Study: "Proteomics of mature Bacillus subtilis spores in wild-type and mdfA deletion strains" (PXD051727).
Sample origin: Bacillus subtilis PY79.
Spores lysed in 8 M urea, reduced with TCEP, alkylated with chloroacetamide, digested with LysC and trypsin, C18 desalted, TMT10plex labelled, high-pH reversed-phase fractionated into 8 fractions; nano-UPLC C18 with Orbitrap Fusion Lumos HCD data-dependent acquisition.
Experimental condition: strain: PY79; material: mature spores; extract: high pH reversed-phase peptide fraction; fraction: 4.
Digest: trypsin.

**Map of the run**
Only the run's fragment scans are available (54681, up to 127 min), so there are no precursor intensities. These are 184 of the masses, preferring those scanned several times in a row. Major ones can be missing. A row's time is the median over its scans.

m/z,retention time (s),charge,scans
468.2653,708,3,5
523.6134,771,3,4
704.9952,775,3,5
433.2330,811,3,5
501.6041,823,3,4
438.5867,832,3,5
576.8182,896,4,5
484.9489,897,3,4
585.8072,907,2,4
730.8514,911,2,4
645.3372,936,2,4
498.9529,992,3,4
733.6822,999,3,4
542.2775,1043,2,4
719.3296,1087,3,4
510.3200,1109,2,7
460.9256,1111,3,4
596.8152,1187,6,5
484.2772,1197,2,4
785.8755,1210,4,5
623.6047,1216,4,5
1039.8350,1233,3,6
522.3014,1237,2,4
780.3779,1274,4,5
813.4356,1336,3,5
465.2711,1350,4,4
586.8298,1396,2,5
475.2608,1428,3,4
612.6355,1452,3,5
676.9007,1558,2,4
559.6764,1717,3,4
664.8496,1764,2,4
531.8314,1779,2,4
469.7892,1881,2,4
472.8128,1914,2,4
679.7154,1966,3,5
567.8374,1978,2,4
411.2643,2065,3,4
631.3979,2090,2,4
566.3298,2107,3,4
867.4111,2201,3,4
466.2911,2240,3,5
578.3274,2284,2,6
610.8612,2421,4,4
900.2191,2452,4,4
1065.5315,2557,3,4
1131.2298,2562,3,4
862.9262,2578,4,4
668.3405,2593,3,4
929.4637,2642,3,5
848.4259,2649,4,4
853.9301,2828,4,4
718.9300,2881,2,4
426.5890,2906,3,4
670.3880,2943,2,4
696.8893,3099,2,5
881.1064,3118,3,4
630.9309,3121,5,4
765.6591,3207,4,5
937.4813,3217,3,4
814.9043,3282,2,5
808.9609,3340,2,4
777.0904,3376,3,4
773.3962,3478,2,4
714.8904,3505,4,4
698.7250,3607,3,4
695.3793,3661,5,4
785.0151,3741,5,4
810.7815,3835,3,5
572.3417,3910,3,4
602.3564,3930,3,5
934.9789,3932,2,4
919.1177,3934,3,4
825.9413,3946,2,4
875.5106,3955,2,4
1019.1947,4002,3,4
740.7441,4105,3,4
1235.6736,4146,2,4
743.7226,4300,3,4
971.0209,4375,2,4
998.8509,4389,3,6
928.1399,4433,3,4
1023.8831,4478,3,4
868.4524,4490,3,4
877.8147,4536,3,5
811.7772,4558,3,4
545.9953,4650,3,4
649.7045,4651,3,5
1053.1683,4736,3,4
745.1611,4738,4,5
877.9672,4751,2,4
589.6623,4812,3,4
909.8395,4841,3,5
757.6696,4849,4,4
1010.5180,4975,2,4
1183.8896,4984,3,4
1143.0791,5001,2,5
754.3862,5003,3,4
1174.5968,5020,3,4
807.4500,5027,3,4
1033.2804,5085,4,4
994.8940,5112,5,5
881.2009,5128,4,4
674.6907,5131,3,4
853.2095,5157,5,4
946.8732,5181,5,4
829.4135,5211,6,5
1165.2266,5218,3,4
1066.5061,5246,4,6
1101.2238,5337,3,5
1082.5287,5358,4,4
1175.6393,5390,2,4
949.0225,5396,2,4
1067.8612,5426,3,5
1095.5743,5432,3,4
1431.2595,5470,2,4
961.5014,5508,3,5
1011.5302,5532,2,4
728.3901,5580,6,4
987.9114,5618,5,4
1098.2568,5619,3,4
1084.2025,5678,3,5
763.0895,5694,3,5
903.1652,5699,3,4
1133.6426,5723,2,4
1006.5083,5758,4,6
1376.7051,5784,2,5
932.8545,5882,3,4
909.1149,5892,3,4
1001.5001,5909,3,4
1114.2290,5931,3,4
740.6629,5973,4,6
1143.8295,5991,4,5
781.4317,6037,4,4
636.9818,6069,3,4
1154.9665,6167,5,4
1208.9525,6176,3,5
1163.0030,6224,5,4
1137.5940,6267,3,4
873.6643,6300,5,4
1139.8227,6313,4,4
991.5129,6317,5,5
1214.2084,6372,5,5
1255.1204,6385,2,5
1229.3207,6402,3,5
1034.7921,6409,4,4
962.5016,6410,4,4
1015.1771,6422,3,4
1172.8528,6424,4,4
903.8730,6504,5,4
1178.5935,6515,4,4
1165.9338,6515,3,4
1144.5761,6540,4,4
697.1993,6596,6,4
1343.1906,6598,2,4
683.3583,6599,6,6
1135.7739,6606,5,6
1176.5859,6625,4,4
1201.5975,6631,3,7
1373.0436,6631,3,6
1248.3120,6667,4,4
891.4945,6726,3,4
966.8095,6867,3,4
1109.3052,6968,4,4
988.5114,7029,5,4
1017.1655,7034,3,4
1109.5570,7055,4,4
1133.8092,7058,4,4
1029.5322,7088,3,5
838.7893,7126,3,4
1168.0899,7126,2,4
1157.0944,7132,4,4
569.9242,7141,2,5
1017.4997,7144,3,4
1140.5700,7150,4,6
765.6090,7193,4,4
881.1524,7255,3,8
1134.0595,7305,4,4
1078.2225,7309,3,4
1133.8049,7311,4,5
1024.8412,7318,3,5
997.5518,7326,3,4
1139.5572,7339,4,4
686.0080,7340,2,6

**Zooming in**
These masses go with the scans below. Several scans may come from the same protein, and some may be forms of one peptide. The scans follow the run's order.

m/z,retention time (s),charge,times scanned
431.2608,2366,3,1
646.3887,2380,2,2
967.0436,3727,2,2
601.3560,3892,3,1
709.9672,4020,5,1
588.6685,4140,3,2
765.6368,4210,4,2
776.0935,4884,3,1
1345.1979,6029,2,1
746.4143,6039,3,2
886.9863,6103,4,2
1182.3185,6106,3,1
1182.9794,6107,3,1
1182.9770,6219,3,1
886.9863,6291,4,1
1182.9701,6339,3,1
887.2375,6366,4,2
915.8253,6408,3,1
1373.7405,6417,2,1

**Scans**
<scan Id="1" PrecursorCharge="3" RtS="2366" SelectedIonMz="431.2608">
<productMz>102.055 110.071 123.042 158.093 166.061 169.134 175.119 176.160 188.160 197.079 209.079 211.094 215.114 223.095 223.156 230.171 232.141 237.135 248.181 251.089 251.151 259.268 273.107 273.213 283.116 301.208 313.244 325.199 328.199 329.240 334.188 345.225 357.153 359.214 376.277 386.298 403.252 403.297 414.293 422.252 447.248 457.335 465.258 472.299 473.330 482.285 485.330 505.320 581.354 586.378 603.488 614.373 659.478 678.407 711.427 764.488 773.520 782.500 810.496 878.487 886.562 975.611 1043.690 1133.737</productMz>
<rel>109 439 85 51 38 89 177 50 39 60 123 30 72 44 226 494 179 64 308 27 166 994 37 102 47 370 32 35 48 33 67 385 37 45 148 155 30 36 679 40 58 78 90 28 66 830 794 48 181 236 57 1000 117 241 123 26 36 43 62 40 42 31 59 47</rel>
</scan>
Proposed sequence: (tmt)-AIAEPVHIGR
Match probability: 0.99
Ions assigned:
immonium E 102.055
immonium H 110.071
y1-17 158.093
y1 175.119
y2-17 215.114
internal-HI-28 223.156
tag ion 230.171
y2 232.141
internal-VH 237.135
internal-HI 251.151
a1 273.213
b1 301.208
y3-17 328.199
internal-PVH 334.188
y3 345.225
a2 386.298
b2 414.293
a3 457.335
y4-17 465.258
y4 482.285
b3 485.330
y5 581.354
a4 586.378
b4 614.373
y6 678.407
b5 711.427
a6 782.500
b6 810.496
y8 878.487

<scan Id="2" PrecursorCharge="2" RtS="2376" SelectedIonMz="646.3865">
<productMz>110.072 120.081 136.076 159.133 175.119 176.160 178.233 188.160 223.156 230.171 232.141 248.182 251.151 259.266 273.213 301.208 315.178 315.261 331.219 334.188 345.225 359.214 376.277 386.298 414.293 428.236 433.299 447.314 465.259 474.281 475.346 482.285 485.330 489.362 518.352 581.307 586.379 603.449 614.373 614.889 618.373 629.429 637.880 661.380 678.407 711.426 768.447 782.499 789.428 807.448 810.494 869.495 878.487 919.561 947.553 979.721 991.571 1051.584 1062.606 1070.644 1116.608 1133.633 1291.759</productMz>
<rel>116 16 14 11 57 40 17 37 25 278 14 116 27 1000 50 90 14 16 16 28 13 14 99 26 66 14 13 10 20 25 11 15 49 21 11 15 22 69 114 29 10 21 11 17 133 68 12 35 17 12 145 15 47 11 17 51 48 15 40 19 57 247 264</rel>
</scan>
Same neutral mass as scan 1, in a different charge state and at about the same time. Recurring here: that scan's b5, b6, y1, y2, y3, y4, y6 and y8.
Proposed sequence: (tmt)-AIAEPVHIGR
Match probability: 0.99
Ions assigned:
immonium H 110.072
y1 175.119
tag ion 230.171
y2 232.141
a1 273.213
b1 301.208
internal-PVH 334.188
y3 345.225
a2 386.298
b2 414.293
y4-17 465.259
b7(2+) 474.281
y4 482.285
b3 485.330
a4 586.379
b4 614.373
prec-17(2+) 637.880
y6-17 661.380
y6 678.407
b5 711.426
a6 782.499
y7 807.448
b6 810.494
y8 878.487
a7 919.561
b7 947.553
y9 991.571

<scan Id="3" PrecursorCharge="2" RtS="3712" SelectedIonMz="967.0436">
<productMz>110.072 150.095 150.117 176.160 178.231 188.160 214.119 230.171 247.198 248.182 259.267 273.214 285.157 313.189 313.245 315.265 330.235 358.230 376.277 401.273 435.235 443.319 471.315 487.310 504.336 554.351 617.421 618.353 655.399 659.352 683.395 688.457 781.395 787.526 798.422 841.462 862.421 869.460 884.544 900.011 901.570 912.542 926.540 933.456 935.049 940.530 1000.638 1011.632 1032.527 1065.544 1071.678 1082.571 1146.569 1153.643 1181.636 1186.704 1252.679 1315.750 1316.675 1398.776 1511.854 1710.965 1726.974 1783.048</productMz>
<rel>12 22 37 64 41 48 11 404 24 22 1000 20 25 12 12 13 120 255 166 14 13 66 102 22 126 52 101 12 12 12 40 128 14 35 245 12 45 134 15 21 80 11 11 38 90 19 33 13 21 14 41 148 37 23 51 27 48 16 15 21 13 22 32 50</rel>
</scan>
Proposed sequence: (tmt)-QLM(ox)EDAVNVALQK(tmt)
Match probability: 0.99
Ions assigned:
tag ion 230.171
internal-AVN 285.157
internal-VNV 313.189
a1 330.235
b1 358.230
y1 376.277
a2 443.319
b2 471.315
y2-17 487.310
y2 504.336
b3-64 554.351
y3 617.421
b3 618.353
b4-64 683.395
y4 688.457
y5 787.526
b5-64 798.422
b5 862.421
b6-64 869.460
y6-17 884.544
y6 901.570
b6 933.456
prec-64(2+) 935.049
y7 1000.638
b7 1032.527
y8 1071.678
b8-64 1082.571
b8 1146.569
b9-64 1181.636
y9 1186.704
b10-64 1252.679
y10 1315.750
b10 1316.675
y11-64 1398.776

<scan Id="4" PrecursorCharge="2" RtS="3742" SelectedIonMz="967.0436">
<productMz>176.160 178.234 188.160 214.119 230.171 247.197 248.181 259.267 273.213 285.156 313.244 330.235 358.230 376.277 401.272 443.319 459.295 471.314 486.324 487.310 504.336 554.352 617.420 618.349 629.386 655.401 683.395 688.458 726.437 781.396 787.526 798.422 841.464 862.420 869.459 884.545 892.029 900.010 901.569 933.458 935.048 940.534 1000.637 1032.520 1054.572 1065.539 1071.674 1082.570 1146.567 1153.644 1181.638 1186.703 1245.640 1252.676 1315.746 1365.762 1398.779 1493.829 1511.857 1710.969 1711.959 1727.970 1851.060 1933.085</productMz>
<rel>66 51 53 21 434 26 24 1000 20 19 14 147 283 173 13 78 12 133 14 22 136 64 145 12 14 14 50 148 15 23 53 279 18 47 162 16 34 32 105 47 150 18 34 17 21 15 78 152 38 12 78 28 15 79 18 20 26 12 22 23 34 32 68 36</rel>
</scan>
The same precursor as scan 3. Recurring here: that scan's y3, y4, y5, y6, y7, y8, y9 and y10.
Proposed sequence: (tmt)-QLM(ox)EDAVNVALQK(tmt)
Match probability: 0.99
Ions assigned:
tag ion 230.171
internal-AVN 285.156
a1 330.235
b1 358.230
y1 376.277
a2 443.319
b2 471.314
y2-18 486.324
y2-17 487.310
y2 504.336
b3-64 554.352
y3 617.420
b3 618.349
b4-64 683.395
y4 688.458
y5 787.526
b5-64 798.422
b5 862.420
b6-64 869.459
y6-17 884.545
y6 901.569
b6 933.458
prec-64(2+) 935.048
y7 1000.637
b7 1032.520
y8 1071.674
b8-64 1082.570
b8 1146.567
b9-64 1181.638
y9 1186.703
b9 1245.640
b10-64 1252.676
y10 1315.746
b11-64 1365.762
y11-64 1398.779
b12-64 1493.829
y12-64 1511.857
prec 1933.085

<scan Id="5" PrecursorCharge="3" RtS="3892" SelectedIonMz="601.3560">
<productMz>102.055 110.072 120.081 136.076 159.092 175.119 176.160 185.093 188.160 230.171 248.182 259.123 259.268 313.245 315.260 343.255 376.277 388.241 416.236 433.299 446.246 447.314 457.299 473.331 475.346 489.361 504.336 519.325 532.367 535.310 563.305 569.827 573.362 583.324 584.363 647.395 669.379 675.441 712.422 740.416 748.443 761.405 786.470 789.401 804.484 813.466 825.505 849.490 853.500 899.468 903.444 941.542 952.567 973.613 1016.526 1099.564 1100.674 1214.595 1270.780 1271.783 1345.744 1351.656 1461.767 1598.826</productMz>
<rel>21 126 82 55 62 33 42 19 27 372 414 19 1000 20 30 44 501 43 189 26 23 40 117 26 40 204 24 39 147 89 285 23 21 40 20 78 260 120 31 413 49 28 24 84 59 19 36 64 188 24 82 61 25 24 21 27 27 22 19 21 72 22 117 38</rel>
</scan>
Proposed sequence: (tmt)-LNPDAIVTTDGVK(tmt) selected as M+1
Match probability: 0.99
Ions assigned:
tag ion 230.171
a1 315.260
b1 343.255
y1 376.277
b2 457.299
y2 475.346
y3 532.367
y4 647.395
b4 669.379
a5 712.422
b5 740.416
y5 748.443
a6 825.505
y6 849.490
b6 853.500
b7 952.567

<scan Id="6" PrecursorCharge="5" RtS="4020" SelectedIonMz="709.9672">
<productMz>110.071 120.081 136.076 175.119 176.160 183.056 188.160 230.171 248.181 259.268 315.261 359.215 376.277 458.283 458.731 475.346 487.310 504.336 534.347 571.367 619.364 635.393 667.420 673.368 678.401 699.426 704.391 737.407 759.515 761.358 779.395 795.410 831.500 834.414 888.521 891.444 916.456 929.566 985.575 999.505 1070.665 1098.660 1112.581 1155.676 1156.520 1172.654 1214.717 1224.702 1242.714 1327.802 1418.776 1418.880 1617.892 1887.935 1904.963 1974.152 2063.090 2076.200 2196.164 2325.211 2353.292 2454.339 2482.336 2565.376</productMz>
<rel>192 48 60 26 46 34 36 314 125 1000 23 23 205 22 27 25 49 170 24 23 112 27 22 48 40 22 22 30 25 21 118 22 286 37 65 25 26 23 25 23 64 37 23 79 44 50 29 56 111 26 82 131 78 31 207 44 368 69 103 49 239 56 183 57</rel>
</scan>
Proposed sequence: (tmt)-EK(tmt)DGPLGSLFDK(tmt)TYDEM(ox)HC(cam)N(deam)QK(tmt)
Match probability: 0.99
Ions assigned:
immonium H 110.071
immonium F 120.081
immonium Y 136.076
tag ion 230.171
b1 359.215
y1 376.277
y5(2+) 458.731
y2-17 487.310
y2 504.336
y3 619.364
b9(2+) 678.401
internal-DK(tmt)TY 737.407
y4 779.395
b3 831.500
b4 888.521
y5 916.456
b5 985.575
a6 1070.665
b6 1098.660
b7 1155.676
a8 1214.717
b8-18 1224.702
b8 1242.714
b11 1617.892
b13 2076.200

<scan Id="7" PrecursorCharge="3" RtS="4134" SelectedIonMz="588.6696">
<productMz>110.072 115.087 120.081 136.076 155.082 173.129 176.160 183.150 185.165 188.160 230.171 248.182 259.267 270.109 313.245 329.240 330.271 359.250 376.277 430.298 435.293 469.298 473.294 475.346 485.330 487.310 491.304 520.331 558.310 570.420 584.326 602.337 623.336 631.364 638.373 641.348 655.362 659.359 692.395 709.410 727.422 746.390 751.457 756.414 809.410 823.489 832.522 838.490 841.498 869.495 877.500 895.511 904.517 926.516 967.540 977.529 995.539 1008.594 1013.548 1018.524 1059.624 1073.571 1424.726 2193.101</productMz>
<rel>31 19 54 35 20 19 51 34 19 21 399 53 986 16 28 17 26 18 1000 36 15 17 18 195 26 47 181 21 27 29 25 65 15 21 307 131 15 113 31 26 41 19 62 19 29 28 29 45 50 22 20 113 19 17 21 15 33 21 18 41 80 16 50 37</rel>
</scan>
Proposed sequence: EK(tmt)DGPLGSLFDK(tmt)
Match probability: 0.99
Ions assigned:
immonium F 120.081
internal-GP 155.082
tag ion 230.171
internal-DGP 270.109
y1-17 359.250
y1 376.277
b2-18 469.298
y2-18 473.294
b2 487.310
y2 491.304
b3-18 584.326
b3 602.337
a4 631.364
y3 638.373
b4-18 641.348
b4 659.359
y4 751.457
b5 756.414
y5 838.490
a6 841.498
b6 869.495
y6-18 877.500
y6 895.511
b7 926.516
b8-18 995.539
y7 1008.594
b8 1013.548

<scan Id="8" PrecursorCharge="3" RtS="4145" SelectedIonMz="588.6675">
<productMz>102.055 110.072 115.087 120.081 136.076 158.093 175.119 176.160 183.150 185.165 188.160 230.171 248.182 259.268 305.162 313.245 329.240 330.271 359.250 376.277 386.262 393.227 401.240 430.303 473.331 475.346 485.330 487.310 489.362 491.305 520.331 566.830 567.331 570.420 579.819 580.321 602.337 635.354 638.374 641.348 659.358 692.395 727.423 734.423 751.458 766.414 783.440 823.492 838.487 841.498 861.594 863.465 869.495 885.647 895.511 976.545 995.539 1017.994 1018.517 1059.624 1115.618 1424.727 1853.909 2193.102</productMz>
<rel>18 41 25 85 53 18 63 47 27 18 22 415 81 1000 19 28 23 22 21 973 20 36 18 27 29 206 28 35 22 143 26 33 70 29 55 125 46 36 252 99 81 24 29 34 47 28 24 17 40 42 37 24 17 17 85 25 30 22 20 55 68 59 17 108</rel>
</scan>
Same precursor as scan 7 and at about the same time. Shared peaks include that scan's b4, b6, y1, y2, y3, y4, y5 and y6.
Proposed sequence: EK(tmt)DGPLGSLFDK(tmt)
Match probability: 0.99
Ions assigned:
a1 102.055
immonium F 120.081
tag ion 230.171
y1-17 359.250
y1 376.277
b2 487.310
y2 491.305
b3 602.337
y3 638.374
b4-18 641.348
b4 659.358
y4 751.458
y5 838.487
a6 841.498
b6 869.495
y6 895.511
b8-18 995.539

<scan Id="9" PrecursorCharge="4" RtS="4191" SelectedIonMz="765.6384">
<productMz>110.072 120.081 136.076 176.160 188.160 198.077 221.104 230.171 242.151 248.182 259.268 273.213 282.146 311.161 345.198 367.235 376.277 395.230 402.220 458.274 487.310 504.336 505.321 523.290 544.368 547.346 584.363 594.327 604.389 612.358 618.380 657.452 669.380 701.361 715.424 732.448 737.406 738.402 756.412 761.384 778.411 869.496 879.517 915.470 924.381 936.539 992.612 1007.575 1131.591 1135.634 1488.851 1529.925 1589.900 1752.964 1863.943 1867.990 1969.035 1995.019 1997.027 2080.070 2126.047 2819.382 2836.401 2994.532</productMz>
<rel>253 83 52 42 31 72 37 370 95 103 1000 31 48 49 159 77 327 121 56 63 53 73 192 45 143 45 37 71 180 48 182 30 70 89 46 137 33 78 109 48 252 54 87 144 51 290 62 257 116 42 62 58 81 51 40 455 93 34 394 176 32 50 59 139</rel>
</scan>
Proposed sequence: (tmt)-DGPLGSLFDK(tmt)TYDEM(ox)HC(cam)NQK(tmt) selected as M+1
Match probability: 0.99
Ions assigned:
immonium H 110.072
immonium F 120.081
immonium Y 136.076
tag ion 230.171
b1 345.198
y1 376.277
b2 402.220
y2-17 487.310
y2 504.336
a4 584.363
b4 612.358
y3 618.380
b5 669.380
internal-DK(tmt)TY 737.406
b6-18 738.402
b6 756.412
y4-17 761.384
y4 778.411
b7 869.496
y5 915.470
b9 1131.591
b10 1488.851
b11 1589.900
b12 1752.964
y11-64 1863.943
b13 1867.990
a14 1969.035
b14 1997.027
b15-64 2080.070
b15-18 2126.047

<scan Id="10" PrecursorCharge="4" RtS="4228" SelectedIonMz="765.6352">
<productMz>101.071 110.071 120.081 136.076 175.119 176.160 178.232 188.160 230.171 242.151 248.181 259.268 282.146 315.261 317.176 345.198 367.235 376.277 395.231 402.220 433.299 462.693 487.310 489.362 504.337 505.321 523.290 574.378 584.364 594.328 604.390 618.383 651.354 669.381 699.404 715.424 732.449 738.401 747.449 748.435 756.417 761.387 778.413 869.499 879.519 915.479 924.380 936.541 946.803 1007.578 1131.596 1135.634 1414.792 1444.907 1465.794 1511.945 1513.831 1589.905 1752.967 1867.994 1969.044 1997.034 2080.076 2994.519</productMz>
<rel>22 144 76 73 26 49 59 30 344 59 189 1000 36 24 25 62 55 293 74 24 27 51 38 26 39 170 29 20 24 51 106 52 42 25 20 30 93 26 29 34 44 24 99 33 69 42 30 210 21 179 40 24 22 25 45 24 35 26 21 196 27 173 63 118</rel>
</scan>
Proposed sequence: (tmt)-DGPLGSLFDK(tmt)TYDEM(ox)HC(cam)NQK(tmt) selected as M+1
Match probability: 0.99
Ions assigned:
immonium Q 101.071
immonium H 110.071
immonium F 120.081
immonium Y 136.076
tag ion 230.171
b1 345.198
y1 376.277
b2 402.220
y2-17 487.310
y2 504.337
y3 618.383
b5 669.381
b6-18 738.401
b6 756.417
y4-17 761.387
y4 778.413
b7 869.499
y5 915.479
b9 1131.596
b11 1589.905
b12 1752.967
b13 1867.994
a14 1969.044
b14 1997.034
b15-64 2080.076

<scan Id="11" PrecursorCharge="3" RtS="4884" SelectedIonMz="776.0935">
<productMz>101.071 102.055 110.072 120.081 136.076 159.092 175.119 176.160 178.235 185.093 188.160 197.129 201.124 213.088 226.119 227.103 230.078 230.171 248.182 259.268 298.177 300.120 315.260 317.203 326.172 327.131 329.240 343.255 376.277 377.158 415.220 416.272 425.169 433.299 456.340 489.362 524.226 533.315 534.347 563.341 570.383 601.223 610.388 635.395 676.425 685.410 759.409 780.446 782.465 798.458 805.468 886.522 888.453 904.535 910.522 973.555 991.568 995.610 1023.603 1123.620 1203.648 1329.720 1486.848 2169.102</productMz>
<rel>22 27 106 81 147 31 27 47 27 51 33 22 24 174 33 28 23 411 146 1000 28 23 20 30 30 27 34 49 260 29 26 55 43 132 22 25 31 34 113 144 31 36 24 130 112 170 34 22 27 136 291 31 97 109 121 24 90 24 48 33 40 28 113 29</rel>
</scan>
Proposed sequence: (tmt)-SVFIEVSPDPDIYTTGK(tmt)
Match probability: 0.99
Ions assigned:
immonium E 102.055
immonium F 120.081
immonium Y 136.076
tag ion 230.171
internal-SPD 300.120
b1 317.203
internal-PDI 326.172
y1 376.277
b2 416.272
internal-PDPD 425.169
y2 433.299
y3 534.347
b3 563.341
y4 635.395
b4 676.425
y5-18 780.446
y5 798.458
b5 805.468
b6-18 886.522
b6 904.535
b7-18 973.555
b7 991.568
y8 1123.620
b9 1203.648

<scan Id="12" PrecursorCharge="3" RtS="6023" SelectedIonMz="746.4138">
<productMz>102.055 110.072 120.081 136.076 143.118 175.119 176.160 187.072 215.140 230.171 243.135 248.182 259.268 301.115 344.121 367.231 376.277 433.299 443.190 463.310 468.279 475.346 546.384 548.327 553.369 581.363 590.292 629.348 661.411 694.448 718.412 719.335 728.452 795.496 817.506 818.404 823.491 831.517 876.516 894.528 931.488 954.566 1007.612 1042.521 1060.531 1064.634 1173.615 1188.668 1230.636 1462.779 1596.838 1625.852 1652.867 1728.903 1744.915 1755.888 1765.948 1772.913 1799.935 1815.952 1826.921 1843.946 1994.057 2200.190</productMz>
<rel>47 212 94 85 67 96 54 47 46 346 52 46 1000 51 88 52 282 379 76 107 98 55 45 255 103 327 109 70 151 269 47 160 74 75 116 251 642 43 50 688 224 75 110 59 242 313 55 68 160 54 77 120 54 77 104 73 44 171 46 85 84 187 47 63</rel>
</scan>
Proposed sequence: (tmt)-HTLLEALGIEIVENTAER
Match probability: 0.99
Ions assigned:
immonium E 102.055
immonium H 110.072
y1 175.119
internal-TL 215.140
tag ion 230.171
internal-LE 243.135
b1 367.231
b2 468.279
a3 553.369
b3 581.363
y5 590.292
b4 694.448
y6 719.335
a5 795.496
y7 818.404
b5 823.491
b6-18 876.516
b6 894.528
y8 931.488
b7 1007.612
y9-18 1042.521
y9 1060.531
b8 1064.634
y10 1173.615
y11 1230.636

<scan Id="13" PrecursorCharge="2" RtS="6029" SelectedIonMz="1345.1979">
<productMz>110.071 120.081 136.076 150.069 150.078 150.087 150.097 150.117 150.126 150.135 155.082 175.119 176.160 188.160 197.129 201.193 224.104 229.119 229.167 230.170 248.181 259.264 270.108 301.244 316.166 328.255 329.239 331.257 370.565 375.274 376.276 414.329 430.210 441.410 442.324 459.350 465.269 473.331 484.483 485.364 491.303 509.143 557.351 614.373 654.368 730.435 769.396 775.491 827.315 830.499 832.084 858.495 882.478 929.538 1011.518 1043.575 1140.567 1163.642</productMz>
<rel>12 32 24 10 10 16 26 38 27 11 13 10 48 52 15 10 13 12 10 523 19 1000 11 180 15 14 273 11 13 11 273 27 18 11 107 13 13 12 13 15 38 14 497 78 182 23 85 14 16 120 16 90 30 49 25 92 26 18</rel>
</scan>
Proposed sequence: not identified
A peptide near this m/z would explain some peaks: (tmt)-VIDGPFANFTGSIEEIDYDK(tmt), charge 2, m/z 1344.70; its peaks: y1 376.276, b2 442.324, y2 491.303, b3 557.351, b4 614.373, y3 654.368, y4 769.396, b6 858.495, y5 882.478, y6 1011.518, b8 1043.575, y7 1140.567

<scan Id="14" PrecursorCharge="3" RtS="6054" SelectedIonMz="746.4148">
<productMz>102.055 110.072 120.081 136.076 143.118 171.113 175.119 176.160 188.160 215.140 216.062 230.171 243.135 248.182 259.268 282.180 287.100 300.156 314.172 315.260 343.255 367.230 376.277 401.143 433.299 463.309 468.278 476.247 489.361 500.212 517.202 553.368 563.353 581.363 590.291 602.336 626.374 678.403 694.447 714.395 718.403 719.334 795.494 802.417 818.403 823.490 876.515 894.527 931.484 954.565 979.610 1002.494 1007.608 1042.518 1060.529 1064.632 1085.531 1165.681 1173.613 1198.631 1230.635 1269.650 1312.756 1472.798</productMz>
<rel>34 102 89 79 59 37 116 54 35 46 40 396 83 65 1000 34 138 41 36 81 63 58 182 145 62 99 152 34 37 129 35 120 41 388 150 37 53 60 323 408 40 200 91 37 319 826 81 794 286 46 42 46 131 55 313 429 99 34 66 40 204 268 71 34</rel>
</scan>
The same precursor as scan 12. Shared peaks include scan 12's y1, y5, y6, y7, y8, y9, y10 and y11.
Proposed sequence: (tmt)-HTLLEALGIEIVENTAER
Match probability: 0.99
Ions assigned:
immonium E 102.055
immonium H 110.072
internal-LG-28 143.118
internal-LG 171.113
y1 175.119
internal-TL 215.140
tag ion 230.171
internal-LE 243.135
b3-18(2+) 282.180
internal-GIE 300.156
internal-LEA 314.172
b1 367.230
b2 468.278
y4 476.247
a3 553.368
b3-18 563.353
b3 581.363
y5 590.291
b4 694.447
y6 719.334
a5 795.494
y7 818.403
b5 823.490
b6-18 876.515
b6 894.527
y8 931.484
a7 979.610
b7 1007.608
y9-18 1042.518
y9 1060.529
b8 1064.632
y10 1173.613
y11 1230.635

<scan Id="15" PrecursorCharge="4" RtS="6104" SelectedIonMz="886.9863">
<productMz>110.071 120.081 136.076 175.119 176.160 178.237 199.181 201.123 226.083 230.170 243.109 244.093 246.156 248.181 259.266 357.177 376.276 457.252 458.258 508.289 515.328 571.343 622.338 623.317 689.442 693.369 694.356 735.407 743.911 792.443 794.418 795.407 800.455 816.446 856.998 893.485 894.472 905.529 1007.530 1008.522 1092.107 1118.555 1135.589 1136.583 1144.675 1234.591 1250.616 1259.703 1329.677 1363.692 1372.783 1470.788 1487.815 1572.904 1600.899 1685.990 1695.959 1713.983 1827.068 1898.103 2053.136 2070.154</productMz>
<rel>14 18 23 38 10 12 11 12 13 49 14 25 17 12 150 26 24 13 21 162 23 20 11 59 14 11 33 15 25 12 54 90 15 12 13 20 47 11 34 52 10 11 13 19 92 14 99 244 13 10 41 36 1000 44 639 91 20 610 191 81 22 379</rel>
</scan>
Proposed sequence: (tmt)-NNLTK(tmt)DDIDLLLAGDLLNQNVTANYVAR
Match probability: 0.99
Ions assigned:
immonium Y 136.076
y1 175.119
internal-VT 201.123
tag ion 230.170
internal-NQ 243.109
internal-AGD 244.093
y2 246.156
internal-LAGD 357.177
b2 458.258
y4 508.289
b5(2+) 515.328
b3 571.343
y5 622.338
y6 693.369
b9-18(2+) 735.407
b10-17(2+) 792.443
y7 794.418
y8 893.485
b12-17(2+) 905.529
y9 1007.530
y10-17 1118.555
y10 1135.589
b6 1144.675
b7 1259.703
b8 1372.783
b9-17 1470.788
b9 1487.815
a10 1572.904
b10 1600.899
a11 1685.990
b11-18 1695.959
b11 1713.983
b12 1827.068
b13 1898.103
b15-17 2053.136
b15 2070.154

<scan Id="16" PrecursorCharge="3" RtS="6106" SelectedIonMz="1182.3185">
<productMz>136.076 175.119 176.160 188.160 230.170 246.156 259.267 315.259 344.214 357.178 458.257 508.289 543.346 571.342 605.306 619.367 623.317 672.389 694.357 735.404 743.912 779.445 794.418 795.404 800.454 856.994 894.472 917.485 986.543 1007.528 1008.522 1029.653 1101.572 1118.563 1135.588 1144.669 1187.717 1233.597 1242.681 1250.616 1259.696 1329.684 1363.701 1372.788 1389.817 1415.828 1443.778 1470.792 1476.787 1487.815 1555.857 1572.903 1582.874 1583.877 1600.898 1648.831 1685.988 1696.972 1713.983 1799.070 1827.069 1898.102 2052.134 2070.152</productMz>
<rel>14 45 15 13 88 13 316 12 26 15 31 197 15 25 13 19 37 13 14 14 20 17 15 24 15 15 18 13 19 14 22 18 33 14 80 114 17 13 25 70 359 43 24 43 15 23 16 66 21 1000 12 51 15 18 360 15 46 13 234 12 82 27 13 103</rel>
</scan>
The same neutral mass as scan 15, in a different charge state and at about the same time. Recurring here: that scan's b13, b15, y1, y2, y4, y7, y9 and y10.
Proposed sequence: (tmt)-NNLTK(tmt)DDIDLLLAGDLLNQNVTANYVAR
Match probability: 0.99
Ions assigned:
immonium Y 136.076
y1 175.119
tag ion 230.170
y2 246.156
b1 344.214
internal-LAGD 357.178
b2 458.257
y4 508.289
a3 543.346
b3 571.342
y5-17 605.306
b4 672.389
b9-18(2+) 735.404
y7 794.418
y9 1007.528
b5 1029.653
y10-17 1118.563
y10 1135.588
b6 1144.669
b7-17 1242.681
b7 1259.696
b8 1372.788
b9-17 1470.792
b9 1487.815
a10 1572.903
b10-18 1582.874
b10-17 1583.877
b10 1600.898
a11 1685.988
b11 1713.983
a12 1799.070
b12 1827.069
b13 1898.102
b15-18 2052.134
b15 2070.152

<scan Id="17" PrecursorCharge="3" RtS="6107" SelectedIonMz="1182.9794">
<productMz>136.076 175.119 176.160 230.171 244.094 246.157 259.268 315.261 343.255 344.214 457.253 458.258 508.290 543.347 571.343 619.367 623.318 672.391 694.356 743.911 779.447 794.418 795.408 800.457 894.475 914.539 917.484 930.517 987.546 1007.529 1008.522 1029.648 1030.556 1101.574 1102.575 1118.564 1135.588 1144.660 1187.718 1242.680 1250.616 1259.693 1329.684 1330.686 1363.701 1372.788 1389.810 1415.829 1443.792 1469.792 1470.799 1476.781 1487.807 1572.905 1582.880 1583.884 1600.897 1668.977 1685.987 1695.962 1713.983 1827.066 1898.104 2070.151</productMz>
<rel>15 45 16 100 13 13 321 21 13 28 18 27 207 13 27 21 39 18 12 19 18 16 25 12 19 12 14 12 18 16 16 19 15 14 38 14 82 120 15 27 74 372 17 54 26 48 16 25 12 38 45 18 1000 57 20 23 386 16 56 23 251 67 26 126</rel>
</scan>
Proposed sequence: (tmt)-NNLTK(tmt)DDIDLLLAGDLLNQNVTAN(deam)YVAR selected as M+1
Match probability: 0.85
Ions assigned:
immonium Y 136.076
y1 175.119
tag ion 230.171
internal-AGD 244.094
y2 246.157
b1 344.214
b2 458.258
y4 508.290
a3 543.347
b3 571.343
y5 623.318
b4 672.391
y6 694.356
y7 795.408
y8 894.475
y9 1008.522
b5 1029.648
y10-18 1118.564
b7-17 1242.680
y11 1250.616
b7 1259.693
y12 1363.701
b8 1372.788
b9-18 1469.792
b9-17 1470.799
y13 1476.781
b9 1487.807
a10 1572.905
b10-18 1582.880
b10-17 1583.884
b10 1600.897
a11 1685.987
b11-18 1695.962
b11 1713.983
b12 1827.066
b13 1898.104
b15 2070.151

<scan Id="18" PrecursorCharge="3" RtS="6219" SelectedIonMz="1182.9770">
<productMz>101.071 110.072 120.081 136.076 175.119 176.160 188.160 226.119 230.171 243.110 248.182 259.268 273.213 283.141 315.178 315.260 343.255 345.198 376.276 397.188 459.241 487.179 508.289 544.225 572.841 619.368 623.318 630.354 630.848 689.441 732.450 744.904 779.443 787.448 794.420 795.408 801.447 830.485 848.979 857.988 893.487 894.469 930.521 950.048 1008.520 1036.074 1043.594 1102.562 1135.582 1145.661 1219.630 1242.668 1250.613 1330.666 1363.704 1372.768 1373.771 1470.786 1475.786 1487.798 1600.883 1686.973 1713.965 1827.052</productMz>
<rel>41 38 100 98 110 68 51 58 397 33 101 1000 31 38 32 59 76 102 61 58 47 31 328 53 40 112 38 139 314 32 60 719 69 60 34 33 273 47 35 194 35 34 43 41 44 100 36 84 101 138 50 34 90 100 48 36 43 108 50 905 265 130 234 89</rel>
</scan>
Proposed sequence: (tmt)-N(deam)NLTK(tmt)DDIDLLLAGDLLNQNVTAN(deam)YVAR
Match probability: 0.90
Ions assigned:
immonium Q 101.071
immonium Y 136.076
y1 175.119
tag ion 230.171
b1 345.198
b2 459.241
y4 508.289
y5 623.318
b7(2+) 630.848
b9(2+) 744.904
y7 795.408
b10(2+) 801.447
b11-18(2+) 848.979
b11(2+) 857.988
y8 894.469
b13(2+) 950.048
y9 1008.520
b15(2+) 1036.074
b6 1145.661
b7-18 1242.668
y11 1250.613
y12 1363.704
b8 1373.771
b9-18 1470.786

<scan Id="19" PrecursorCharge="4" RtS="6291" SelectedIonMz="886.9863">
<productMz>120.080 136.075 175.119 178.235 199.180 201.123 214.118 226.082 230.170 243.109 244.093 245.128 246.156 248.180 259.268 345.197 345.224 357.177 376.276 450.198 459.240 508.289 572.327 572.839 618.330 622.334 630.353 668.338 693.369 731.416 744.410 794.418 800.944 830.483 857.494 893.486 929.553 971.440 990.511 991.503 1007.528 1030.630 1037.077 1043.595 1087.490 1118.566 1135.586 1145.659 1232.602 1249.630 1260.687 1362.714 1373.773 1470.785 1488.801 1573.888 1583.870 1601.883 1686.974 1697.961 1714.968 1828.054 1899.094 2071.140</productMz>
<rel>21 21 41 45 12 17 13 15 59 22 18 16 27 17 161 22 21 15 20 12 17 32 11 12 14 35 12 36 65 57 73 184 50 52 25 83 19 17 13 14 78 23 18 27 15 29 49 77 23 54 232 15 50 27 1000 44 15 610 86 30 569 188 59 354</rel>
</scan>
The same precursor as scan 15, but 3 min later. The peaks in common include that scan's y2, y4, y5, y6, y7, y8, y9 and y10.
Proposed sequence: (tmt)-NNLTK(tmt)DDIDLLLAGDLLNQNVTANYVAR
Match probability: 0.99
Ions assigned:
immonium Y 136.075
y1 175.119
tag ion 230.170
internal-AGD 244.093
y2 246.156
y3 345.224
internal-LAGD 357.177
internal-TANY 450.198
y4 508.289
b6(2+) 572.839
y5 622.334
b7(2+) 630.353
y6 693.369
b9(2+) 744.410
y7 794.418
b10(2+) 800.944
b11(2+) 857.494
y8 893.486
y9 1007.528
y10-17 1118.566
y10 1135.586
y11-17 1232.602
y11 1249.630
y12 1362.714
b9-17 1470.785
b10-17 1583.870

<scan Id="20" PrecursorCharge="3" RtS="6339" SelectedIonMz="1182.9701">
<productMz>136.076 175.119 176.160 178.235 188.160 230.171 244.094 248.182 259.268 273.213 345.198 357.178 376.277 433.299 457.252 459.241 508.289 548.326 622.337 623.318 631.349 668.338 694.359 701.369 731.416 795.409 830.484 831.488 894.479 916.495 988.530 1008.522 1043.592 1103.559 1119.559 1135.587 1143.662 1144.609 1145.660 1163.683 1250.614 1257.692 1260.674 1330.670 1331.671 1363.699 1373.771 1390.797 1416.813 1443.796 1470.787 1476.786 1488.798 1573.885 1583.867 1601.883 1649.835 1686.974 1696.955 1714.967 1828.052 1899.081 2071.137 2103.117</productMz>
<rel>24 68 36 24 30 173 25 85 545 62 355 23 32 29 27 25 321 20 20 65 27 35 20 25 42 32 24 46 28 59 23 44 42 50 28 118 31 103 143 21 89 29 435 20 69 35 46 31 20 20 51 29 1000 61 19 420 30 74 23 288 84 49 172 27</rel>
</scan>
Same precursor as scan 18, but 2 min later. The peaks in common include that scan's y1, y4, y5, y7, y8, y9, y11 and y12.
Proposed sequence: (tmt)-N(deam)NLTK(tmt)DDIDLLLAGDLLNQNVTAN(deam)YVAR
Match probability: 0.98
Ions assigned:
immonium Y 136.076
y1 175.119
tag ion 230.171
internal-AGD 244.094
b1 345.198
internal-LAGD 357.178
b2 459.241
y4 508.289
b7-17(2+) 622.337
y5 623.318
y6 694.359
y7 795.409
y8 894.479
y9 1008.522
b6 1145.660
y11 1250.614
y12 1363.699
b8 1373.771
b9-18 1470.787
y13 1476.786
b9 1488.798
a10 1573.885
b10-18 1583.867
b10 1601.883
a11 1686.974
b11-18 1696.955
b11 1714.967
b12 1828.052
b13 1899.081
b15 2071.137

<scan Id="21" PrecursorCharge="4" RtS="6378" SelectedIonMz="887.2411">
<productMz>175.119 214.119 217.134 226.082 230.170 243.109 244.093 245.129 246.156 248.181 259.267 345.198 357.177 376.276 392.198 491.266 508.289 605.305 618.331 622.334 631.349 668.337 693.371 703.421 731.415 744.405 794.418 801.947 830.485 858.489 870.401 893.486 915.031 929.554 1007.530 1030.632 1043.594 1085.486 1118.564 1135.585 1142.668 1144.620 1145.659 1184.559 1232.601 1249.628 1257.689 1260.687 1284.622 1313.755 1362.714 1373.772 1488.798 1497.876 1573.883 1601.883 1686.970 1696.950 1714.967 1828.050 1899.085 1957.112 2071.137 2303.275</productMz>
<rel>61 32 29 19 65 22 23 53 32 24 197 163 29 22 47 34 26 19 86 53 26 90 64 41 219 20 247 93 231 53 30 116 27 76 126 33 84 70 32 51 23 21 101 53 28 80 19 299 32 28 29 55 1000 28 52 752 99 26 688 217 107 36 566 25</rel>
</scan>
Relative to scan 20, the neutral mass is about 0.95 Da lighter. Recurring here: that scan's b9, b10, b11, b12, b13, b15, y1 and y4.
Proposed sequence: (tmt)-N(deam)NLTK(tmt)DDIDLLLAGDLLNQNVTANYVAR
Match probability: 0.98
Ions assigned:
y1 175.119
internal-NV 214.119
tag ion 230.170
internal-NQ 243.109
internal-AGD 244.093
y2 246.156
b1 345.198
internal-LAGD 357.177
y4-17 491.266
y4 508.289
y5-17 605.305
y5 622.334
y6 693.371
y25(4+) 744.405
y7 794.418
y8 893.486
y9 1007.530
b5 1030.632
y10-17 1118.564
y10 1135.585
b6 1145.659
y11-17 1232.601
y11 1249.628
b7 1260.687
y12 1362.714
b8 1373.772
b9 1488.798
a10 1573.883
b10 1601.883
a11 1686.970
b11-18 1696.950
b11 1714.967
b12 1828.050
b13 1899.085
b15 2071.137

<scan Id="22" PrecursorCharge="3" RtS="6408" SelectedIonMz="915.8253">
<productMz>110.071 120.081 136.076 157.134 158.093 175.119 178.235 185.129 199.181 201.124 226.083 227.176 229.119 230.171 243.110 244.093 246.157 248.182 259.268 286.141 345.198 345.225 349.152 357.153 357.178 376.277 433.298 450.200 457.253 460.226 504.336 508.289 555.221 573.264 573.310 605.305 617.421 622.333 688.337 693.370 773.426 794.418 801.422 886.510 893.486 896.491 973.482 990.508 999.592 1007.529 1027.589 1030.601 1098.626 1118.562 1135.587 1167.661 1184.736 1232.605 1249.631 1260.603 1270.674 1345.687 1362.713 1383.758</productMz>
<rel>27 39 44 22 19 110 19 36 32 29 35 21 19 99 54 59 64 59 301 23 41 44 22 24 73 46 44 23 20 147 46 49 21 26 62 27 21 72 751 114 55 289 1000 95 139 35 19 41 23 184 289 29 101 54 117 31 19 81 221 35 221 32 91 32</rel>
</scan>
Against scan 15, the neutral mass is about 799.46 Da lighter. Recurring here: that scan's y2, y4, y5, y6, y7, y8, y9 and y10. Shifted by that mass: scan 15's b8 to 573.310 (b3 here), b9 to 688.337 (b4 here), b10 to 801.422 (b5 here), b12 to 1027.589 (b7 here), b13 to 1098.626 (b8 here).
Proposed sequence: (tmt)-DDIDLLLAGDLLNQNVTANYVAR
Match probability: 0.99
Ions assigned:
immonium Y 136.076
internal-LA-28 157.134
y1-17 158.093
y1 175.119
internal-LA 185.129
internal-LL-28 199.181
internal-VT 201.124
internal-LL 227.176
internal-DI 229.119
tag ion 230.171
internal-NQ 243.110
internal-AGD 244.093
y2 246.157
internal-GDL 286.141
b1 345.198
y3 345.225
internal-ANY 349.152
internal-NQN 357.153
internal-LAGD 357.178
internal-TANY 450.200
b2 460.226
y4 508.289
b3 573.310
y5-17 605.305
y5 622.333
b4 688.337
y6 693.370
a5 773.426
y7 794.418
b5 801.422
y8 893.486
b6-18 896.491
y9-17 990.508
a7 999.592
y9 1007.529
b7 1027.589
b8 1098.626
y10-17 1118.562
y10 1135.587
y11-17 1232.605
y11 1249.631
b10 1270.674
y12-17 1345.687
y12 1362.713
b11 1383.758

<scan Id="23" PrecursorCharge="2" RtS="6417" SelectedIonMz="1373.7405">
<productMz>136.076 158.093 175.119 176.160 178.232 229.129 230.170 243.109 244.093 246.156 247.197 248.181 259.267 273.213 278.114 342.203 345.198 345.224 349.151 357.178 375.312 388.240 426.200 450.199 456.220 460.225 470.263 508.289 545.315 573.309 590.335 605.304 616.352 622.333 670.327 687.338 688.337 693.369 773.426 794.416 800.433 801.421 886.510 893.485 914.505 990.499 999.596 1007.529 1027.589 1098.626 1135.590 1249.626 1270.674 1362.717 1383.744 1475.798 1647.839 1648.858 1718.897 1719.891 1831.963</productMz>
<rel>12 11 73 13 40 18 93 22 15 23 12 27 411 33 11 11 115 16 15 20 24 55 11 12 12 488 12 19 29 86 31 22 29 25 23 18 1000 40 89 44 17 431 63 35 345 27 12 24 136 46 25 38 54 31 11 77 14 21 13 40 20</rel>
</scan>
Proposed sequence: (tmt)-DDIDLLLAGDLLNQNVTANYVAR selected as M+1
Match probability: 0.99
Ions assigned:
immonium Y 136.076
y1-17 158.093
y1 175.119
y2-17 229.129
tag ion 230.170
internal-NQ 243.109
internal-AGD 244.093
y2 246.156
internal-NY 278.114
internal-IDL 342.203
b1 345.198
y3 345.224
internal-ANY 349.151
internal-LAGD 357.178
internal-TANY 450.199
internal-NQNV 456.220
b2 460.225
y4 508.289
a3 545.315
b3 573.309
y5-17 605.304
y5 622.333
b4-18 670.327
b4 688.337
y6 693.369
a5 773.426
y7 794.416
b5 801.421
a6 886.510
y8 893.485
b6 914.505
y9-17 990.499
a7 999.596
y9 1007.529
b7 1027.589
b8 1098.626
y10 1135.590
y11 1249.626
b10 1270.674
y12 1362.717
y13 1475.798
y15 1647.839
y16 1718.897
y16 isotope 1719.891
y17 1831.963

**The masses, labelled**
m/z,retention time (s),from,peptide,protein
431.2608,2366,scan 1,(tmt)-AIAEPVHIGR,yuxO
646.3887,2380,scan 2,(tmt)-AIAEPVHIGR,yuxO
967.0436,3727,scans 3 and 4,(tmt)-QLM(ox)EDAVNVALQK(tmt),spoVAD
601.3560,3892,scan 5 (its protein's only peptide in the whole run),(tmt)-LNPDAIVTTDGVK(tmt) selected as M+1,yvrC (rests on one peptide)
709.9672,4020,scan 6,(tmt)-EK(tmt)DGPLGSLFDK(tmt)TYDEM(ox)HC(cam)N(deam)QK(tmt),spoVAD
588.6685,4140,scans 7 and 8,EK(tmt)DGPLGSLFDK(tmt),spoVAD
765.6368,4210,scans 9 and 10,(tmt)-DGPLGSLFDK(tmt)TYDEM(ox)HC(cam)NQK(tmt) selected as M+1,spoVAD
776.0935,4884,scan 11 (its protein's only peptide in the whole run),(tmt)-SVFIEVSPDPDIYTTGK(tmt),yvrC (rests on one peptide)
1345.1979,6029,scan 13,unassigned,-
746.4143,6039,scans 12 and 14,(tmt)-HTLLEALGIEIVENTAER,yuxO
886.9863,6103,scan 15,(tmt)-NNLTK(tmt)DDIDLLLAGDLLNQNVTANYVAR,spoVAD
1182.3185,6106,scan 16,(tmt)-NNLTK(tmt)DDIDLLLAGDLLNQNVTANYVAR,spoVAD
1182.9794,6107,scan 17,(tmt)-NNLTK(tmt)DDIDLLLAGDLLNQNVTAN(deam)YVAR selected as M+1,spoVAD
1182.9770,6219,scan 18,(tmt)-N(deam)NLTK(tmt)DDIDLLLAGDLLNQNVTAN(deam)YVAR,spoVAD
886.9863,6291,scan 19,(tmt)-NNLTK(tmt)DDIDLLLAGDLLNQNVTANYVAR,spoVAD
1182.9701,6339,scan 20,(tmt)-N(deam)NLTK(tmt)DDIDLLLAGDLLNQNVTAN(deam)YVAR,spoVAD
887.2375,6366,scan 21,(tmt)-N(deam)NLTK(tmt)DDIDLLLAGDLLNQNVTANYVAR,spoVAD
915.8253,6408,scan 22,(tmt)-DDIDLLLAGDLLNQNVTANYVAR,spoVAD
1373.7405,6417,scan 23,(tmt)-DDIDLLLAGDLLNQNVTANYVAR selected as M+1,spoVAD

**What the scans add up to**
- Scans 1, 2, 12 and 14: 2 peptides of Putative esterase ComA2 (yuxO, P14205). These scans cover residues 5-22 and 88-97 of its 126 residues.
- Scans 3, 4, 6, 7, 8, 9, 10, 15, 16, 17, 18, 19, 20, 21, 22 and 23: 6 peptides of Stage V sporulation protein AD (spoVAD, P40869). These scans cover residues 28-49 and 57-97 of its 338 residues.
- Scans 5 and 11: 2 peptides of Uncharacterized ABC transporter substrate-binding lipoprotein YvrC (yvrC, O34805). These scans cover residues 198-214 and 248-260 of its 314 residues.